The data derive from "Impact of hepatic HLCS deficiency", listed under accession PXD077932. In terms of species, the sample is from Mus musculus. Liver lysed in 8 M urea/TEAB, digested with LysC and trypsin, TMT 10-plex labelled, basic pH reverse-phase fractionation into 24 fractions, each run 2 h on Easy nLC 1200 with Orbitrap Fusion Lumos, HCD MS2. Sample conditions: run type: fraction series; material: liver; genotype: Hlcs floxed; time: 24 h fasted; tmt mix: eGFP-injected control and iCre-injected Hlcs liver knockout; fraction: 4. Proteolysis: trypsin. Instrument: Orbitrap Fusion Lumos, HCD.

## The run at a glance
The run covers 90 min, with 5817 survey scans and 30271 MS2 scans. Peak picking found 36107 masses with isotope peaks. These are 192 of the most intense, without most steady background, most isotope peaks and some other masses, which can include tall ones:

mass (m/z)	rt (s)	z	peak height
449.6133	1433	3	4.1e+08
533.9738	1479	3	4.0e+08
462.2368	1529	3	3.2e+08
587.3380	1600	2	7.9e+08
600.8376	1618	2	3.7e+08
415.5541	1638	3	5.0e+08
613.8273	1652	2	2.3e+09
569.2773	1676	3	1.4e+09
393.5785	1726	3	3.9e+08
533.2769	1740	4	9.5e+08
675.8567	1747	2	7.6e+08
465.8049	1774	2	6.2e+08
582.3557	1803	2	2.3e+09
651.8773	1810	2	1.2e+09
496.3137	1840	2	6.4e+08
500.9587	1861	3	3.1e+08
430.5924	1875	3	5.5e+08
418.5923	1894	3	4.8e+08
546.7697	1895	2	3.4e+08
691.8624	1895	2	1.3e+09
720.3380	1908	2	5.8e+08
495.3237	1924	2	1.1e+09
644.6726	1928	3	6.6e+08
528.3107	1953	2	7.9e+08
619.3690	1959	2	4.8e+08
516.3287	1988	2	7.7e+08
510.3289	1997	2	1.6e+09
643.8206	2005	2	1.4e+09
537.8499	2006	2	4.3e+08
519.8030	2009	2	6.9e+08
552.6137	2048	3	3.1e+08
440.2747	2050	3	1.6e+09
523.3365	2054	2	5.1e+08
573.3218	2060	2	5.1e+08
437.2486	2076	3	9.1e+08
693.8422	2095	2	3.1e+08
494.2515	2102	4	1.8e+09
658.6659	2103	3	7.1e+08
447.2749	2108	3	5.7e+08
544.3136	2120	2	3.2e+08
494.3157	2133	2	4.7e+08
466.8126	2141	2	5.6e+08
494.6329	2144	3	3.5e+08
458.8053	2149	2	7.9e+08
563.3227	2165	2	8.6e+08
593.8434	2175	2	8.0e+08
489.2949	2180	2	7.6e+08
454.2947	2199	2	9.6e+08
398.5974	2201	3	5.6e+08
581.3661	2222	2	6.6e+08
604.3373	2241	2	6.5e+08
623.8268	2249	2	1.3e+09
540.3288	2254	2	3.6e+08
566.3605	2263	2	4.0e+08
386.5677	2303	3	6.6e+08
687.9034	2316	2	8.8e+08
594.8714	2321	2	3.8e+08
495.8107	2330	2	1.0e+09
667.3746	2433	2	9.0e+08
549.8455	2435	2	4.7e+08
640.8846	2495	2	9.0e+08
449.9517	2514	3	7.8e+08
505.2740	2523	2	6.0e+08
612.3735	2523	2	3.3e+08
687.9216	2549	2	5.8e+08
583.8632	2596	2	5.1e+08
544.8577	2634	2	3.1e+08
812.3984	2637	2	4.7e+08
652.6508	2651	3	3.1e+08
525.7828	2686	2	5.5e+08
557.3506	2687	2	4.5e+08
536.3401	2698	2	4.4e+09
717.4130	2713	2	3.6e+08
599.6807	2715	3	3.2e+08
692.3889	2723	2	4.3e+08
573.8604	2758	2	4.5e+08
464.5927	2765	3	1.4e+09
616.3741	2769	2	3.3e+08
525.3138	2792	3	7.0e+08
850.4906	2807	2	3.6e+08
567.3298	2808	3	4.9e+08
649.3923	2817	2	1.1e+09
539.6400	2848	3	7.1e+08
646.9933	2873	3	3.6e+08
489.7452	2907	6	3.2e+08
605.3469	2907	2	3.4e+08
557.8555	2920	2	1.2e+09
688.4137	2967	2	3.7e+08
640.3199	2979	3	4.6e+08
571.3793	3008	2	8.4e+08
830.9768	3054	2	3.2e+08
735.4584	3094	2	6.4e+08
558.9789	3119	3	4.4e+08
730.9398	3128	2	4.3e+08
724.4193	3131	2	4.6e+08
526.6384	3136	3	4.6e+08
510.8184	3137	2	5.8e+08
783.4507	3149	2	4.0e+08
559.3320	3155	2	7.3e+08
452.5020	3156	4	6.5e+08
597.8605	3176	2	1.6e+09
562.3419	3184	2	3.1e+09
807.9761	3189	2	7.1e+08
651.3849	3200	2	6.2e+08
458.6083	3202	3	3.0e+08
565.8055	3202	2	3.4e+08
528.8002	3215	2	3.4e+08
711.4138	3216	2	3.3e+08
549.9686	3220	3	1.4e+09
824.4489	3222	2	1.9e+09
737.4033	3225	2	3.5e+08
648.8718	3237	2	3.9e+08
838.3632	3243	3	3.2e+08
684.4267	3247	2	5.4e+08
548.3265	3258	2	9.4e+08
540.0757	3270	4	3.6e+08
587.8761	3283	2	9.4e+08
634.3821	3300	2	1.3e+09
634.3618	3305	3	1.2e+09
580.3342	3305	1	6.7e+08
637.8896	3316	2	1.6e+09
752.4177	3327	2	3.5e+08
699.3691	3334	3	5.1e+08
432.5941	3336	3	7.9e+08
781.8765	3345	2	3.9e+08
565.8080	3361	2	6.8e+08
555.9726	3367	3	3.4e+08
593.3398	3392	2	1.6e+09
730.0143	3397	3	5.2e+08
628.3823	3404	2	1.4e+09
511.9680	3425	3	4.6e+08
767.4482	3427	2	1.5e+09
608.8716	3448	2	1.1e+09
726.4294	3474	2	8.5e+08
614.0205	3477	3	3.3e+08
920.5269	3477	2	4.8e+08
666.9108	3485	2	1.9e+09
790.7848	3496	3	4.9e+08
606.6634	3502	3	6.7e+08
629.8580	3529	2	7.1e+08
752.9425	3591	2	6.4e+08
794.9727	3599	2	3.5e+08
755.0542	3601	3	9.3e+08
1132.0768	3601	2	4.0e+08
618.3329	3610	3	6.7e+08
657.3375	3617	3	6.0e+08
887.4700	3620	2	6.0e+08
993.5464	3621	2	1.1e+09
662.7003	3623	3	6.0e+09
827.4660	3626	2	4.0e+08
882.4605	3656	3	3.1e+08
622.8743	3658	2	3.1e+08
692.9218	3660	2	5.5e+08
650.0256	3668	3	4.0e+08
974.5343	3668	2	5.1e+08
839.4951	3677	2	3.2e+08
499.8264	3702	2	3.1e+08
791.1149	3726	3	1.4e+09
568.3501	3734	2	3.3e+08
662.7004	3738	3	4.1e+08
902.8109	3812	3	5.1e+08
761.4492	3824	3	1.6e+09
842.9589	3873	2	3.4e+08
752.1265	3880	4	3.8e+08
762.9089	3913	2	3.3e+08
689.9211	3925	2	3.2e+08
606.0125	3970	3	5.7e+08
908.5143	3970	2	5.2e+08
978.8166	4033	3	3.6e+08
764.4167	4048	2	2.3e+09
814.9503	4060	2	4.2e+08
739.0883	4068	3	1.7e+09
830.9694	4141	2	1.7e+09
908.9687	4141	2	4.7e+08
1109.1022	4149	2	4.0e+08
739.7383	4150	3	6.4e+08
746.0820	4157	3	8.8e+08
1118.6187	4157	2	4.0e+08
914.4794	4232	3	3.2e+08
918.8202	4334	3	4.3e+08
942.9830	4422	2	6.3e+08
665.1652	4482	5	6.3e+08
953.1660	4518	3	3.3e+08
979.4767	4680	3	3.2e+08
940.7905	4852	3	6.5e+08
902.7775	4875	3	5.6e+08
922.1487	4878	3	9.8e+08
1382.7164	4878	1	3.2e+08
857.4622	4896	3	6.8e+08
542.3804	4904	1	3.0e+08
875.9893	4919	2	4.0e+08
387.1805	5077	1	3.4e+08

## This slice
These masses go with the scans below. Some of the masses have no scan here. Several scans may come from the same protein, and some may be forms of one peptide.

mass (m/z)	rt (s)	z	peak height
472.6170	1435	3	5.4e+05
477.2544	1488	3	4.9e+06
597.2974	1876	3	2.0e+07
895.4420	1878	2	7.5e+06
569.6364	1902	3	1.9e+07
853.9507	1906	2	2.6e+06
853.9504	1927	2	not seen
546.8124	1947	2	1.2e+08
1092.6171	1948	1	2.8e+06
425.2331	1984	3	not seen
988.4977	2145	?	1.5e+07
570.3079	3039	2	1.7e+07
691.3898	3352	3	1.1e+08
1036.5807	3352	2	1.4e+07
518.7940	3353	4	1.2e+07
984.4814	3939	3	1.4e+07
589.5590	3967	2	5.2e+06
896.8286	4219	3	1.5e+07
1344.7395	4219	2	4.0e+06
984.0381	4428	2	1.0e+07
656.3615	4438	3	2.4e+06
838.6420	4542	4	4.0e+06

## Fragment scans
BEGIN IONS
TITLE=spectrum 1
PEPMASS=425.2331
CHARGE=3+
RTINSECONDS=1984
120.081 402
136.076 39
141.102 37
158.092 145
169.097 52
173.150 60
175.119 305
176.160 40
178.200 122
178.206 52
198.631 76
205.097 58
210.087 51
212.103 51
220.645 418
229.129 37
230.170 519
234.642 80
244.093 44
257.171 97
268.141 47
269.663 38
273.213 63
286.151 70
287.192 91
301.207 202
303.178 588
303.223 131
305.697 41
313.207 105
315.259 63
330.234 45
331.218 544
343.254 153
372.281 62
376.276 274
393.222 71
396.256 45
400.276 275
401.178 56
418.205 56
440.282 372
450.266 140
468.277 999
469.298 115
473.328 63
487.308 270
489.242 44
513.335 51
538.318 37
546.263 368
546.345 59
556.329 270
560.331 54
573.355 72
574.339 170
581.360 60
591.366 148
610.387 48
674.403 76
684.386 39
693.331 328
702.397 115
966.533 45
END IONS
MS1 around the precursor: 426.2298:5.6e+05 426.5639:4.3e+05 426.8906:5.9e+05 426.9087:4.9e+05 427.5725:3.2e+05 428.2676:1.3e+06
Call: [TMT6plex]-THIFGADGAR (confidence 99%)
Annotated peaks:
468.28 b2
303.18 y3
331.22 b1
230.17 whole tag
120.08 imm(F)
440.28 a2
546.26 y6
693.33 y7
175.12 y1
158.09 y1-NH3
450.27 b2-H2O
303.22 a1
234.64 b2²⁺
286.15 y3-NH3
581.36 b3
205.10 int. FG
401.18 y4-NH3
418.21 y4
489.24 y5
244.09 int. GAD
229.13 y2-NH3

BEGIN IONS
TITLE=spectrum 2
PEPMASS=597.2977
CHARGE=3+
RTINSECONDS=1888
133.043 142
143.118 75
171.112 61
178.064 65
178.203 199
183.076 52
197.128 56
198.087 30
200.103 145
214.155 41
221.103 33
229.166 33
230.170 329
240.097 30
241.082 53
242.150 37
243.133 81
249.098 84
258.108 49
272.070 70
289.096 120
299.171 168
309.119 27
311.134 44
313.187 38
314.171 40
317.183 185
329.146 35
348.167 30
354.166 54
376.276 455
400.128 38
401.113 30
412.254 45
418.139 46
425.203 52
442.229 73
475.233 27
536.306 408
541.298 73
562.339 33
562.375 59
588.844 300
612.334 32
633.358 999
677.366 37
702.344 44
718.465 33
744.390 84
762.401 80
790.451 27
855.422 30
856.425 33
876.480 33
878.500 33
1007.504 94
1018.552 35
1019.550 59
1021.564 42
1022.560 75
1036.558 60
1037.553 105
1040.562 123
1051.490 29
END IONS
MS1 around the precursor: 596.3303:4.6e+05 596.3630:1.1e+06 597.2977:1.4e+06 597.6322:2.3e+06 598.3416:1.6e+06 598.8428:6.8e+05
Call: VAQLEAQC[Carbamidomethyl]QEPC[Carbamidomethyl]K[TMT6plex] (confidence 99%)
Annotated peaks:
633.36 y3
376.28 y1
536.31 y2
230.17 whole tag
317.18 y3²⁺
299.17 b3
200.10 int. AQ
133.04 imm(C(cam))
289.10 int. QC[Carbamidomethyl]
744.39 y4-H2O
243.13 int. LE
762.40 y4
143.12 a2
442.23 int. AQLE
541.30 b5
171.11 b2
258.11 int. QE
418.14 int. C[Carbamidomethyl]QE
412.25 b4
311.13 int. EAQ-H2O
214.16 int. QL-CO
314.17 int. LEA
400.13 int. C[Carbamidomethyl]QE-H2O
313.19 int. AQL
242.15 int. QL
329.15 int. EAQ
612.33 b6
240.10 int. QE-H2O

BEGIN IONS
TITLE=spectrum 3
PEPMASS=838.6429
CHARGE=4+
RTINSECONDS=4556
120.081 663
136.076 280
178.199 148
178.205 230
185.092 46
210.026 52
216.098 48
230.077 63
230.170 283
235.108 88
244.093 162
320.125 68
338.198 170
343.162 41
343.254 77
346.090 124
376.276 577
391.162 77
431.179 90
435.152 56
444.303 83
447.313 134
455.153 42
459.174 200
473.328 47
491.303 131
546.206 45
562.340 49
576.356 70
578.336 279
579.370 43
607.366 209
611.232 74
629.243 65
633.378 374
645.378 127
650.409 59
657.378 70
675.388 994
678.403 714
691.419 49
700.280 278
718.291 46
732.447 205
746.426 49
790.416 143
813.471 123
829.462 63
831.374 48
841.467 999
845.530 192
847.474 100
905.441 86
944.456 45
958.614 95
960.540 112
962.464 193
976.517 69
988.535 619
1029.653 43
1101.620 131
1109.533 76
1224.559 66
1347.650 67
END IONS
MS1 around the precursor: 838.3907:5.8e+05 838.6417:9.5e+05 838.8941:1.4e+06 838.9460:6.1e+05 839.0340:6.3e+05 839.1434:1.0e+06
Call: [TMT6plex]-LTYAYFIGGDAGDAFDGYDFGDDPSDK[TMT6plex] picked at isotope +1 (confidence 99%)
Annotated peaks:
841.47 b5
675.39 y4
678.40 b4
120.08 imm(F)
988.54 b6
376.28 y1
230.17 whole tag
136.08 imm(Y)
578.34 y3
607.37 b3
962.46 y7
338.20 y4²⁺
244.09 int. GDA
790.42 y5
491.30 y2
1101.62 b7
813.47 a5
960.54 a6
235.11 int. YA
905.44 y6
444.30 b2
343.25 b1
391.16 int. GDAF
1109.53 y8
657.38 y4-H2O
320.13 int. FDG
1224.56 y9
230.08 int. GGD
650.41 a4
435.15 int. DFGD
185.09 int. PS
944.46 y7-H2O
579.37 a3
343.16 int. IGGD

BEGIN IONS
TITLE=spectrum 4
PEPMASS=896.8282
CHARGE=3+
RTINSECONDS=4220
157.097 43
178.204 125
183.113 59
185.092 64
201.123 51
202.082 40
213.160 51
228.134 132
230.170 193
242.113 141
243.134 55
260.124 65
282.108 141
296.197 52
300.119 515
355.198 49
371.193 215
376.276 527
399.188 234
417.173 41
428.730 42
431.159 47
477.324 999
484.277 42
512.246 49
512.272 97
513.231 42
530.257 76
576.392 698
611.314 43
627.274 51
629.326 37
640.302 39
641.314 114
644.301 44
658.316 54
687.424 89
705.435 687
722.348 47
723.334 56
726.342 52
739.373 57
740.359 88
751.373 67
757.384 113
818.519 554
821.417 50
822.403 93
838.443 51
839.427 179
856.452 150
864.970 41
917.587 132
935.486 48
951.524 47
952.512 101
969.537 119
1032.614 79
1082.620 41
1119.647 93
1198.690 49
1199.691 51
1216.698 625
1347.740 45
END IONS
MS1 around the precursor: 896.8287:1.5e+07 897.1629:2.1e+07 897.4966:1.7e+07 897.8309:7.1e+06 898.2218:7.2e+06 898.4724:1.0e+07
Call: LNSNTQVVLLSATMPSDVLEVTK[TMT6plex] (confidence 99%)
Annotated peaks:
477.32 y2
576.39 y3
705.44 y4
1216.70 y9
818.52 y5
376.28 y1
300.12 int. PSD
399.19 int. PSDV
230.17 whole tag
839.43 b8-NH3
856.45 b8
242.11 int. SAT-H2O
282.11 int. PSD-H2O
917.59 y6
228.13 b2
969.54 b9
641.31 int. PSDVLE
757.38 b7
952.51 b9-NH3
512.27 int. PSDVL
1119.65 y8
687.42 y4-H2O
740.36 b7-NH3
1032.61 y7
530.26 b5
260.12 int. SAT
185.09 int. PS
183.11 int. LS-H2O
739.37 b7-H2O
243.13 int. LE
658.32 b6
201.12 int. LS
838.44 b8-H2O
1199.69 y9-H2O iso1
213.16 int. VL
1198.69 y9-H2O
512.25 b5-H2O
431.16 int. MPSD
951.52 b9-H2O
1347.74 y10
157.10 int. PS-CO
513.23 b5-NH3
417.17 int. NSNT
1082.62 b10
202.08 int. NS
640.30 b6-H2O

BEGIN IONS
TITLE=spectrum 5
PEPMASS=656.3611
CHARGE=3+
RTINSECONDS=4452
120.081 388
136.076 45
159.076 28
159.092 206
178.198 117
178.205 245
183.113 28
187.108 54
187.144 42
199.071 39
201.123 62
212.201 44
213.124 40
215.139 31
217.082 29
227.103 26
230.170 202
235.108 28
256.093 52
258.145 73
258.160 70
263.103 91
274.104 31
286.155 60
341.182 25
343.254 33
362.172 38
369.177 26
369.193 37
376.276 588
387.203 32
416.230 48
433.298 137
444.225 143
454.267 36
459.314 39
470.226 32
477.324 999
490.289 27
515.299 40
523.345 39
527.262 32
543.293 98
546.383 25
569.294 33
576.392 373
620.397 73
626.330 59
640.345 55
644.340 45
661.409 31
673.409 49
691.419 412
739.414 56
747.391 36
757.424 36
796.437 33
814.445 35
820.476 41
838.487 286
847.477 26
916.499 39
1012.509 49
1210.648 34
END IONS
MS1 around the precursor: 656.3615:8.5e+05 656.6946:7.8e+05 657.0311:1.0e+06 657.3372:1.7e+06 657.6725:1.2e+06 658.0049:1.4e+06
Call: TGVWVTLGSEVFDVTK[TMT6plex] (confidence 99%)
Annotated peaks:
477.32 y2
376.28 y1
691.42 y4
120.08 imm(F)
576.39 y3
838.49 y5
159.09 imm(W)
230.17 whole tag
444.23 b4
543.29 b5
263.10 int. FD
258.15 b3
258.16 int. VW-CO
201.12 int. VT
286.16 int. VW
626.33 b6-H2O
739.41 b7-H2O
256.09 int. GSE-H2O
673.41 y4-H2O
1012.51 b10-H2O
416.23 a4
644.34 b6
187.14 int. TL-CO
820.48 y5-H2O
515.30 a5
459.31 y2-H2O
199.07 int. SE-H2O
362.17 int. VFD
369.19 int. WVT-H2O
757.42 b7
814.45 b8
1210.65 y9
796.44 b8-H2O
387.20 int. WVT
274.10 int. GSE
215.14 int. TL
217.08 int. SE
159.08 b2
235.11 int. FD-CO
183.11 int. VT-H2O

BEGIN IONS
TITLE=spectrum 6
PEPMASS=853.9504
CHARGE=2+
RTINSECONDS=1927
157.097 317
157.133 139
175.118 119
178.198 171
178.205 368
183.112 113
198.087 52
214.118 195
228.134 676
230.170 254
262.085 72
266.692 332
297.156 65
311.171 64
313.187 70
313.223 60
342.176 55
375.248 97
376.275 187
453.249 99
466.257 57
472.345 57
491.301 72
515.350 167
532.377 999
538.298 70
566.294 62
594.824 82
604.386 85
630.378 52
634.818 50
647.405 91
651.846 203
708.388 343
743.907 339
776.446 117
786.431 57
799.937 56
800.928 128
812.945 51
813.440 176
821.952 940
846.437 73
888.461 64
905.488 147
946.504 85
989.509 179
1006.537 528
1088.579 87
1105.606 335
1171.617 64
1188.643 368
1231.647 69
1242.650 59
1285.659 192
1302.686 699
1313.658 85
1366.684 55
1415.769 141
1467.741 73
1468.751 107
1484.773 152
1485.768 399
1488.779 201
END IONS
Call: GVAINM[Oxidation]VTEEDK[TMT6plex]R (confidence 99%)
Annotated peaks:
532.38 y2
821.95 precursor-CH4SO²⁺
1302.69 y9-CH4SO
228.13 b3
1006.54 y6
1188.64 y8-CH4SO
1105.61 y7
157.10 b2
230.17 whole tag
989.51 y6-NH3
515.35 y2-NH3
905.49 y5
1415.77 y10-CH4SO
175.12 y1
776.45 y4
647.41 y3
1088.58 y7-NH3
538.30 b6-CH4SO
888.46 y5-NH3
1366.68 y9
630.38 y3-NH3

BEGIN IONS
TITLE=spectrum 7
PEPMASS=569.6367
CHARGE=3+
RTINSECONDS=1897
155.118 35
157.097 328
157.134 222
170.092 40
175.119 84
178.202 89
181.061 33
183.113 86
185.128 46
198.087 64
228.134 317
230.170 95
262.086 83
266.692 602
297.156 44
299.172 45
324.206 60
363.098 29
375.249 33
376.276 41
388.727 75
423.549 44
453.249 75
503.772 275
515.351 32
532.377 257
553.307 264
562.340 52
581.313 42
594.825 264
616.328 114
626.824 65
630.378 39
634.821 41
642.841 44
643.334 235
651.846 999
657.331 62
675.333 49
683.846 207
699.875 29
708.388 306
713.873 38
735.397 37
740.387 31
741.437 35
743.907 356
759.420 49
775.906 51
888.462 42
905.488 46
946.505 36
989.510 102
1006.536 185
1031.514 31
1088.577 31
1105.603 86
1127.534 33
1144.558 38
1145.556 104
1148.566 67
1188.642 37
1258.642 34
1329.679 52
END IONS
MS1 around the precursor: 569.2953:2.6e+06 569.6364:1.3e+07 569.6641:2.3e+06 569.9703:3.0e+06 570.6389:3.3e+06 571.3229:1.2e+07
The same neutral mass as scan 6, in a different charge state. The peaks in common include that scan's b2, b3, y1, y2, y5, y6 and y7.
Call: GVAINM[Oxidation]VTEEDK[TMT6plex]R (confidence 99%)
Annotated peaks:
651.85 y9-CH4SO²⁺
266.69 y2²⁺
743.91 y11-CH4SO²⁺
157.10 b2
228.13 b3
708.39 y10-CH4SO²⁺
503.77 y6²⁺
553.31 y7²⁺
594.83 y8-CH4SO²⁺
532.38 y2
157.13 int. AI-CO
683.85 y9²⁺
1006.54 y6
989.51 y6-NH3
230.17 whole tag
1105.60 y7
175.12 y1
262.09 int. NM[Oxidation]
388.73 y4²⁺
453.25 y5²⁺
626.82 y8²⁺
324.21 y3²⁺
775.91 y11²⁺
675.33 y9-NH3²⁺
759.42 y4-NH3
185.13 int. AI
905.49 y5
299.17 int. AIN
888.46 y5-NH3
630.38 y3-NH3
1188.64 y8-CH4SO
515.35 y2-NH3
1088.58 y7-NH3
740.39 y10²⁺

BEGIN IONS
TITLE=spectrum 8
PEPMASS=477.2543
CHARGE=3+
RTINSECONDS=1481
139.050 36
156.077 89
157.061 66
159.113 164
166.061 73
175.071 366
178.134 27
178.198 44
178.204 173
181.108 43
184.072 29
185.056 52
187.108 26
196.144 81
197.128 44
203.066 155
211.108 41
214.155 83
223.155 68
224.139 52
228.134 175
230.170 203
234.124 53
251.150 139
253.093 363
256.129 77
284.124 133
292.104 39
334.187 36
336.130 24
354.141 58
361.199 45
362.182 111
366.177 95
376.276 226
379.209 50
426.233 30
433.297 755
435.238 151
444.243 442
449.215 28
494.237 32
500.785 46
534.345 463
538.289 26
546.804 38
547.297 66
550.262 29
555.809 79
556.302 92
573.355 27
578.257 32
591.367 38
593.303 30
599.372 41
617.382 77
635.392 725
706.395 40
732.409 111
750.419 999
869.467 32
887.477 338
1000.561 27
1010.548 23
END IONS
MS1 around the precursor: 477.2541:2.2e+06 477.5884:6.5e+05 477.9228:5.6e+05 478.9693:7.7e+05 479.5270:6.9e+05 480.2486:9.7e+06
Call: DSVQIHDTTGK[TMT6plex] (confidence 99%)
Annotated peaks:
750.42 y5
433.30 y2
635.39 y4
534.35 y3
444.24 y6²⁺
175.07 a2
253.09 int. HD
887.48 y6
376.28 y1
230.17 whole tag
228.13 int. VQ
159.11 int. SV-CO
203.07 b2
435.24 y6-H2O²⁺
251.15 int. IH
284.12 b3-H2O
732.41 y5-H2O
366.18 int. IHD
556.30 y8-NH3²⁺
555.81 y8-H2O²⁺
617.38 y4-H2O
223.16 int. IH-CO
354.14 int. HDT
185.06 b2-H2O
379.21 int. QIH
500.79 y7²⁺
869.47 y6-H2O
494.24 int. QIHD
1000.56 y7
187.11 int. SV
336.13 int. HDT-H2O

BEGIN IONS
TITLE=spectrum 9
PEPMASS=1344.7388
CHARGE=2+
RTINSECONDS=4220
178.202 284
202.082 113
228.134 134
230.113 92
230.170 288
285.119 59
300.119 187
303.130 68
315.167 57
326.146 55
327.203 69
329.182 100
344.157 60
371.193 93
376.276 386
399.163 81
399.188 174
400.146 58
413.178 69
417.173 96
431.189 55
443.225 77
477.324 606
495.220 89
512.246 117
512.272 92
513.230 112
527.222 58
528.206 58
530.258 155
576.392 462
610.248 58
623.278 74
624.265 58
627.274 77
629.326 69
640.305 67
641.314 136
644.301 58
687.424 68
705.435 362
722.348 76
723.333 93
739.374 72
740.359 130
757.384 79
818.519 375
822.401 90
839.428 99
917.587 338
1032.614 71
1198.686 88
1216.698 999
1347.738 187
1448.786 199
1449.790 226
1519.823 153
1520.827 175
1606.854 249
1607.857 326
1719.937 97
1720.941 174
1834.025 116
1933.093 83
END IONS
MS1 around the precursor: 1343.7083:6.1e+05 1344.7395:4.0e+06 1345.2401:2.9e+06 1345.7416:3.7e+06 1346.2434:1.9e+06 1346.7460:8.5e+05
Same neutral mass as scan 4, in a different charge state and at about the same time. Shared peaks include scan 4's y2, y3, y4, y5, y6, y7, y9 and y10.
Call: LNSNTQVVLLSATMPSDVLEVTK[TMT6plex] (confidence 99%)
Annotated peaks:
1216.70 y9
477.32 y2
576.39 y3
376.28 y1
818.52 y5
705.44 y4
917.59 y6
1607.86 y13 iso1
230.17 whole tag
1606.85 y13
1449.79 y11 iso1
1448.79 y11
300.12 int. PSD
1347.74 y10
1520.83 y12 iso1
399.19 int. PSDV
1720.94 y14 iso1
530.26 b5
1519.82 y12
641.31 int. PSDVLE
228.13 b2
740.36 b7-NH3
512.25 b5-H2O
202.08 int. NS
513.23 b5-NH3
329.18 int. TQV
839.43 b8-NH3
1719.94 y14
417.17 int. NSNT
512.27 int. PSDVL
230.11 int. TQ
1198.69 y9-H2O
757.38 b7
443.23 int. NTQV
739.37 b7-H2O
1032.61 y7
327.20 int. QVV
687.42 y4-H2O
303.13 int. SNT
640.31 b6-H2O
344.16 int. NTQ
285.12 int. SNT-H2O
315.17 b3
431.19 int. SNTQ
326.15 int. NTQ-H2O

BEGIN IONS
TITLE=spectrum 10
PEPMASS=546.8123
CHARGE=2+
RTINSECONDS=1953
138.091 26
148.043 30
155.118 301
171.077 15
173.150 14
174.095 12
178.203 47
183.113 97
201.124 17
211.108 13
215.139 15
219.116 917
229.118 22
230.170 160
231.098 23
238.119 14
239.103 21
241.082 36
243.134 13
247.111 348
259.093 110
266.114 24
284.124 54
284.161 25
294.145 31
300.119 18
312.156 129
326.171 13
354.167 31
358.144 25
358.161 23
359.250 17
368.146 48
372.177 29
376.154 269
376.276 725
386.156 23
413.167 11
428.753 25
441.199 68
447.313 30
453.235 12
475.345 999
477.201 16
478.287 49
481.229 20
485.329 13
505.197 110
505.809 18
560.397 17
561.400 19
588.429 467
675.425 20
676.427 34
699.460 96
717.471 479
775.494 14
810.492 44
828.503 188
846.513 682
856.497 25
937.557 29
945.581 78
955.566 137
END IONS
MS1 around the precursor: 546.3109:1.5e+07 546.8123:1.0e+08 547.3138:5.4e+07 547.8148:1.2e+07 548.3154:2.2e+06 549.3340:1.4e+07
Call: M[Oxidation]VEEIVK[TMT6plex] (confidence 99%)
Annotated peaks:
475.35 y2
219.12 a2
376.28 y1
846.51 y5
717.47 y4
588.43 y3
247.11 b2
376.15 b3
828.50 y5-H2O
230.17 whole tag
312.16 b3-CH4SO
505.20 b4
259.09 int. EE
183.11 b2-CH4SO
699.46 y4-H2O
945.58 y6
441.20 b4-CH4SO
241.08 int. EE-H2O
354.17 int. EEI-H2O
372.18 int. EEI
358.14 b3-H2O
358.16 int. VEE
231.10 int. EE-CO
229.12 int. VE
201.12 int. VE-CO
359.25 y1-NH3
477.20 a4
215.14 int. EI-CO
243.13 int. EI
211.11 int. VE-H2O

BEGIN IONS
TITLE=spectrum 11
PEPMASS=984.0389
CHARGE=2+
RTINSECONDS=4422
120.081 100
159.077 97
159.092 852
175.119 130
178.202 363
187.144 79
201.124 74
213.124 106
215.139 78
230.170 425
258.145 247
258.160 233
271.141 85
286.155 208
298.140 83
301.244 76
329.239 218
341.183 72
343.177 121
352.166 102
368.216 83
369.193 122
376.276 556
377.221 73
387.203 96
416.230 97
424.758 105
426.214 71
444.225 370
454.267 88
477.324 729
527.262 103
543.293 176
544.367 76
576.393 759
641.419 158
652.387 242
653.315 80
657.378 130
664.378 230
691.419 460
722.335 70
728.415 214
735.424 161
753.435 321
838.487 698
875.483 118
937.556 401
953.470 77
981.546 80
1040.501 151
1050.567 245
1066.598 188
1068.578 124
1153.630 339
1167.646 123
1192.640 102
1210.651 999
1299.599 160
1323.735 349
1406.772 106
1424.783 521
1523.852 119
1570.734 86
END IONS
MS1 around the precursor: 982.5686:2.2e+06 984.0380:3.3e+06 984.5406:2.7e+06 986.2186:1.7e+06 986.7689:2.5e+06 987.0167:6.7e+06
Same neutral mass as scan 5, at another charge. Recurring here: that scan's b4, b5, y1, y2, y3, y4, y5 and y9.
Call: TGVWVTLGSEVFDVTK[TMT6plex] (confidence 99%)
Annotated peaks:
1210.65 y9
159.09 imm(W)
576.39 y3
477.32 y2
838.49 y5
376.28 y1
1424.78 y11
691.42 y4
230.17 whole tag
937.56 y6
444.23 b4
1323.74 y10
1153.63 y8
258.15 b3
258.16 int. VW-CO
286.16 int. VW
1066.60 y7
543.29 b5
369.19 int. WVT-H2O
343.18 int. GVW
1523.85 y12
1406.77 y11-H2O
1192.64 y9-H2O
120.08 imm(F)
159.08 b2
416.23 a4
387.20 int. WVT
187.14 int. TL-CO
215.14 int. TL
201.12 int. VT
426.21 b4-H2O

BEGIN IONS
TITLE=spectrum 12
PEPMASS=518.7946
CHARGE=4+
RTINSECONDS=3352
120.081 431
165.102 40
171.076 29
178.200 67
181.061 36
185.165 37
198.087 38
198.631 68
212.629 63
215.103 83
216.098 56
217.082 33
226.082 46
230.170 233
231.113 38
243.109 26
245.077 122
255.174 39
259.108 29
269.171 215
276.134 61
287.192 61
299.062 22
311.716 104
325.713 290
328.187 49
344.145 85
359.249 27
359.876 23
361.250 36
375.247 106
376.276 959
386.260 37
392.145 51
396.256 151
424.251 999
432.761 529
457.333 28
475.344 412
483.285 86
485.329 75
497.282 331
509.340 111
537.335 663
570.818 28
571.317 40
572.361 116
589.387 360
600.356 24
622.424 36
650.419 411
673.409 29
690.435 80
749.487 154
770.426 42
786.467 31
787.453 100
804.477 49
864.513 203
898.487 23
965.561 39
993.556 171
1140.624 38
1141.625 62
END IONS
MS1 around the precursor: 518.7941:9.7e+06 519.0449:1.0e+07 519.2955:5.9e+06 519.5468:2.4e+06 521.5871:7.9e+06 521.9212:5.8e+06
Call: [TMT6plex]-GHILVDEFQNTNVK[TMT6plex] (confidence 99%)
Annotated peaks:
424.25 b2
376.28 y1
537.34 b3
432.76 b6²⁺
120.08 imm(F)
475.34 y2
650.42 b4
589.39 y3
497.28 b7²⁺
325.71 b4²⁺
230.17 whole tag
269.17 b3²⁺
864.51 b6
993.56 b7
749.49 b5
396.26 a2
245.08 int. DE
572.36 y3-NH3
509.34 a3
375.25 b5²⁺
787.45 y5-NH3
344.15 int. VDE
215.10 int. VD
690.44 y4
212.63 b2²⁺
287.19 b1
276.13 int. FQ
216.10 int. NT
392.15 int. DEF
804.48 y5
328.19 int. LVD
965.56 a7
198.09 int. NT-H2O
1140.62 b8
622.42 a4
217.08 int. DE-CO
786.47 y5-H2O
673.41 y4-NH3
457.33 y2-H2O
570.82 b8²⁺
359.25 y1-NH3
243.11 int. QN

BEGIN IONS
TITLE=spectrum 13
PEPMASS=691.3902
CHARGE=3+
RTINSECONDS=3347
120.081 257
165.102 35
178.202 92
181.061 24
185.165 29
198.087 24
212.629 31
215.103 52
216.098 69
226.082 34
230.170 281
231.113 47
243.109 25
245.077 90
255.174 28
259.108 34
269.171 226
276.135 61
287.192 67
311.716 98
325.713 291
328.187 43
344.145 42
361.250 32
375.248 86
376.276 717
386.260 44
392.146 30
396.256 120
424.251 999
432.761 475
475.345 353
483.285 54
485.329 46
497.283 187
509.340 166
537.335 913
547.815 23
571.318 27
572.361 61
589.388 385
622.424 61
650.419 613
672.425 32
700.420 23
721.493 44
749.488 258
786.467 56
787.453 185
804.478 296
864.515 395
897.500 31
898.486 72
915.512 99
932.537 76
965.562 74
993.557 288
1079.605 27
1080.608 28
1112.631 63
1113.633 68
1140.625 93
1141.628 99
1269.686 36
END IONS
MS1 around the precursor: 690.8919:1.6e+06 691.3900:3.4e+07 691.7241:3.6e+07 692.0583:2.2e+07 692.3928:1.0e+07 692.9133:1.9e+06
The same neutral mass as scan 12, in a different charge state and at about the same time. Recurring here: that scan's b6²⁺, b7, b7²⁺, b8, y1, y2, y3 and y5.
Call: [TMT6plex]-GHILVDEFQNTNVK[TMT6plex] (confidence 99%)
Annotated peaks:
424.25 b2
537.34 b3
376.28 y1
650.42 b4
432.76 b6²⁺
864.52 b6
589.39 y3
475.35 y2
804.48 y5
325.71 b4²⁺
993.56 b7
230.17 whole tag
749.49 b5
120.08 imm(F)
269.17 b3²⁺
497.28 b7²⁺
787.45 y5-NH3
509.34 a3
396.26 a2
915.51 y6-NH3
1141.63 b8 iso1
1140.63 b8
245.08 int. DE
375.25 b5²⁺
932.54 y6
965.56 a7
216.10 int. NT
1113.63 a8 iso1
287.19 b1
1112.63 a8
276.14 int. FQ
572.36 y3-NH3
622.42 a4
786.47 y5-H2O
215.10 int. VD
721.49 a5
328.19 int. LVD
344.15 int. VDE
672.43 y4-H2O
212.63 b2²⁺
392.15 int. DEF
1080.61 y7 iso1
1079.61 y7
243.11 int. QN
198.09 int. NT-H2O

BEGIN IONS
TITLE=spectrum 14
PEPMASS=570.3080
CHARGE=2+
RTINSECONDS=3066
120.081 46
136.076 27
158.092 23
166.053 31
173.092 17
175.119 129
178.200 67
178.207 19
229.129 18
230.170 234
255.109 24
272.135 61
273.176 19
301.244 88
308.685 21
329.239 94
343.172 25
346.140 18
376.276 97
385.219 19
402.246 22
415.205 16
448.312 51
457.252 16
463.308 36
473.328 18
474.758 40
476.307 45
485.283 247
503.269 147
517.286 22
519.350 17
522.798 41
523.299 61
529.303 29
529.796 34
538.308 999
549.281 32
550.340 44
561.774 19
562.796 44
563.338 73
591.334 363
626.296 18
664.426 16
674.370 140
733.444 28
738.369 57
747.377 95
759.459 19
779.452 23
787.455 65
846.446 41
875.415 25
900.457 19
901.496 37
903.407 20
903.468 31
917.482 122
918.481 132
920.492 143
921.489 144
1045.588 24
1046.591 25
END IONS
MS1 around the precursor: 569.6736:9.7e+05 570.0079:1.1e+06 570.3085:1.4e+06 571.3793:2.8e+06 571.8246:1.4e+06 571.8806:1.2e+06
Call: [TMT6plex]-VFDM[Oxidation]LNR (confidence 99%)
Annotated peaks:
538.31 precursor-CH4SO²⁺
591.33 b3
485.28 y4-CH4SO
230.17 whole tag
674.37 b4-CH4SO
175.12 y1
747.38 y6-CH4SO
329.24 b1
301.24 a1
563.34 a3
787.46 b5-CH4SO
272.14 y2-NH3
738.37 b4
448.31 a2
120.08 imm(F)
476.31 b2
901.50 b6-CH4SO
549.28 y4
158.09 y1-NH3
402.25 y3
385.22 y3-NH3

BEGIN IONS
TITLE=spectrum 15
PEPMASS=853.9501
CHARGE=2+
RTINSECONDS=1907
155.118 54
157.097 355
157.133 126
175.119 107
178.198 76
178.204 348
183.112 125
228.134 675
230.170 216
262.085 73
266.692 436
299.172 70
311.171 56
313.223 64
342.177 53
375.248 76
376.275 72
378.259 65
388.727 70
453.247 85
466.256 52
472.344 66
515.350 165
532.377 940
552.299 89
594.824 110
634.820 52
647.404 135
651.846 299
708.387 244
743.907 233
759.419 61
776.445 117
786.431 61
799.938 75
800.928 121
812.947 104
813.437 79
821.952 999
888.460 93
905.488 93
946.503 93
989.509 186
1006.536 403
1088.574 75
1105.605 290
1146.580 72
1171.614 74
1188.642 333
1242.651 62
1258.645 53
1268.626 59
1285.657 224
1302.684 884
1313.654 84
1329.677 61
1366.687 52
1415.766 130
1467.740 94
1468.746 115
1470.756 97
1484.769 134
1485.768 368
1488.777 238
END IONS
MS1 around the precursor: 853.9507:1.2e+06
The same precursor as scan 6 and at about the same time. Shared peaks include scan 6's y1, y2, y3, y4, y5, y6, y7 and y9.
Call: GVAINM[Oxidation]VTEEDK[TMT6plex]R (confidence 99%)
Annotated peaks:
821.95 precursor-CH4SO²⁺
532.38 y2
1302.68 y9-CH4SO
228.13 b3
1006.54 y6
157.10 b2
1188.64 y8-CH4SO
1105.61 y7
230.17 whole tag
989.51 y6-NH3
515.35 y2-NH3
647.40 y3
1415.77 y10-CH4SO
776.45 y4
175.12 y1
888.46 y5-NH3
905.49 y5
1088.57 y7-NH3
299.17 int. AIN
759.42 y4-NH3
1366.69 y9

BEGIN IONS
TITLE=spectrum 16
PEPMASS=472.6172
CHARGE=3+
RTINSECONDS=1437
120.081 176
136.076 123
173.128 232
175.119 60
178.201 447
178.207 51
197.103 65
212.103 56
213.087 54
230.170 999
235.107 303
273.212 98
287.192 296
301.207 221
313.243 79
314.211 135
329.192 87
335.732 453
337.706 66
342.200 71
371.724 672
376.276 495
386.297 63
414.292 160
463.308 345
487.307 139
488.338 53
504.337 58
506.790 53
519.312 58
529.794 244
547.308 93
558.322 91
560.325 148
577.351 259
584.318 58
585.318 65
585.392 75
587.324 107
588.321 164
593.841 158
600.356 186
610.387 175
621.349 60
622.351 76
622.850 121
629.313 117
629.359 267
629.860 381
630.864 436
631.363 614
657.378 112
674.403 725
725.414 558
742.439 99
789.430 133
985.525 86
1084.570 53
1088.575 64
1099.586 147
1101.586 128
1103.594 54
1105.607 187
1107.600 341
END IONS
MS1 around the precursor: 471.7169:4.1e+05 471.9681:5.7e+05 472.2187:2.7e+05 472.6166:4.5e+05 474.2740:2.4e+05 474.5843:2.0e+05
Call: [TMT6plex]-AIGRDPNSK[TMT6plex] (confidence 99%)
Annotated peaks:
230.17 whole tag
674.40 y4
371.72 b5²⁺
725.41 b5-NH3
376.28 y1
463.31 y2
577.35 y3
301.21 b1
610.39 b4-NH3
414.29 b2
560.33 y3-NH3
314.21 b4²⁺
789.43 y5
657.38 y4-NH3
742.44 b5
273.21 a1
558.32 y8²⁺
329.19 y4-NH3²⁺
985.53 y7-NH3
337.71 y4²⁺
386.30 a2

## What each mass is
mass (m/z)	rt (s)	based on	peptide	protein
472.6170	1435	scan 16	[TMT6plex]-AIGRDPNSK[TMT6plex]	Gsr
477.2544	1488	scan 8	DSVQIHDTTGK[TMT6plex]	Fgg
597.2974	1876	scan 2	VAQLEAQC[Carbamidomethyl]QEPC[Carbamidomethyl]K[TMT6plex]	Fgg
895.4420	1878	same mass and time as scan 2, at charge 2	VAQLEAQC[Carbamidomethyl]QEPC[Carbamidomethyl]K[TMT6plex]	Fgg
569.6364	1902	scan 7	GVAINM[Oxidation]VTEEDK[TMT6plex]R	Eif4a1
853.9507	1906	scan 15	GVAINM[Oxidation]VTEEDK[TMT6plex]R	Eif4a1
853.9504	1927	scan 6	GVAINM[Oxidation]VTEEDK[TMT6plex]R	Eif4a1
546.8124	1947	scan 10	M[Oxidation]VEEIVK[TMT6plex]	Fgg
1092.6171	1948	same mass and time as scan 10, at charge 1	M[Oxidation]VEEIVK[TMT6plex]	Fgg
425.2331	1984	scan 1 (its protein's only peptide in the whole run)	[TMT6plex]-THIFGADGAR	Nubpl (rests on one peptide)
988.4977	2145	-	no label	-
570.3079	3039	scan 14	[TMT6plex]-VFDM[Oxidation]LNR	Eif4a1 (or a close relative)
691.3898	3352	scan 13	[TMT6plex]-GHILVDEFQNTNVK[TMT6plex]	Gsr
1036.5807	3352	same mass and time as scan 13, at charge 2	[TMT6plex]-GHILVDEFQNTNVK[TMT6plex]	Gsr
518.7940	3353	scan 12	[TMT6plex]-GHILVDEFQNTNVK[TMT6plex]	Gsr
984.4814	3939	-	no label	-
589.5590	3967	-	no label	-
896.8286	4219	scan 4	LNSNTQVVLLSATMPSDVLEVTK[TMT6plex]	Eif4a1
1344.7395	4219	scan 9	LNSNTQVVLLSATMPSDVLEVTK[TMT6plex]	Eif4a1
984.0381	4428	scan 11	TGVWVTLGSEVFDVTK[TMT6plex]	Suox
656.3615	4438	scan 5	TGVWVTLGSEVFDVTK[TMT6plex]	Suox
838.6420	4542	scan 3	[TMT6plex]-LTYAYFIGGDAGDAFDGYDFGDDPSDK[TMT6plex] picked at isotope +1	Fgg

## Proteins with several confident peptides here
- Scans 2, 3, 8 and 10: 4 peptides of Fibrinogen gamma chain (Fgg, Q8VCM7). These scans cover residues 114-120, 153-176 and 301-327 of its 436 residues.
- Scans 4, 6, 7, 9, 14 and 15: 3 peptides of Eukaryotic initiation factor 4A-I (Eif4a1, P60843). These scans cover residues 162-168, 203-225 and 370-382 of its 406 residues. 1 of the peptides could also come from a close relative.
- Scans 12, 13 and 16: 2 peptides of Glutathione reductase, mitochondrial (Gsr, P47791). These scans cover residues 310-318 and 333-346 of its 500 residues.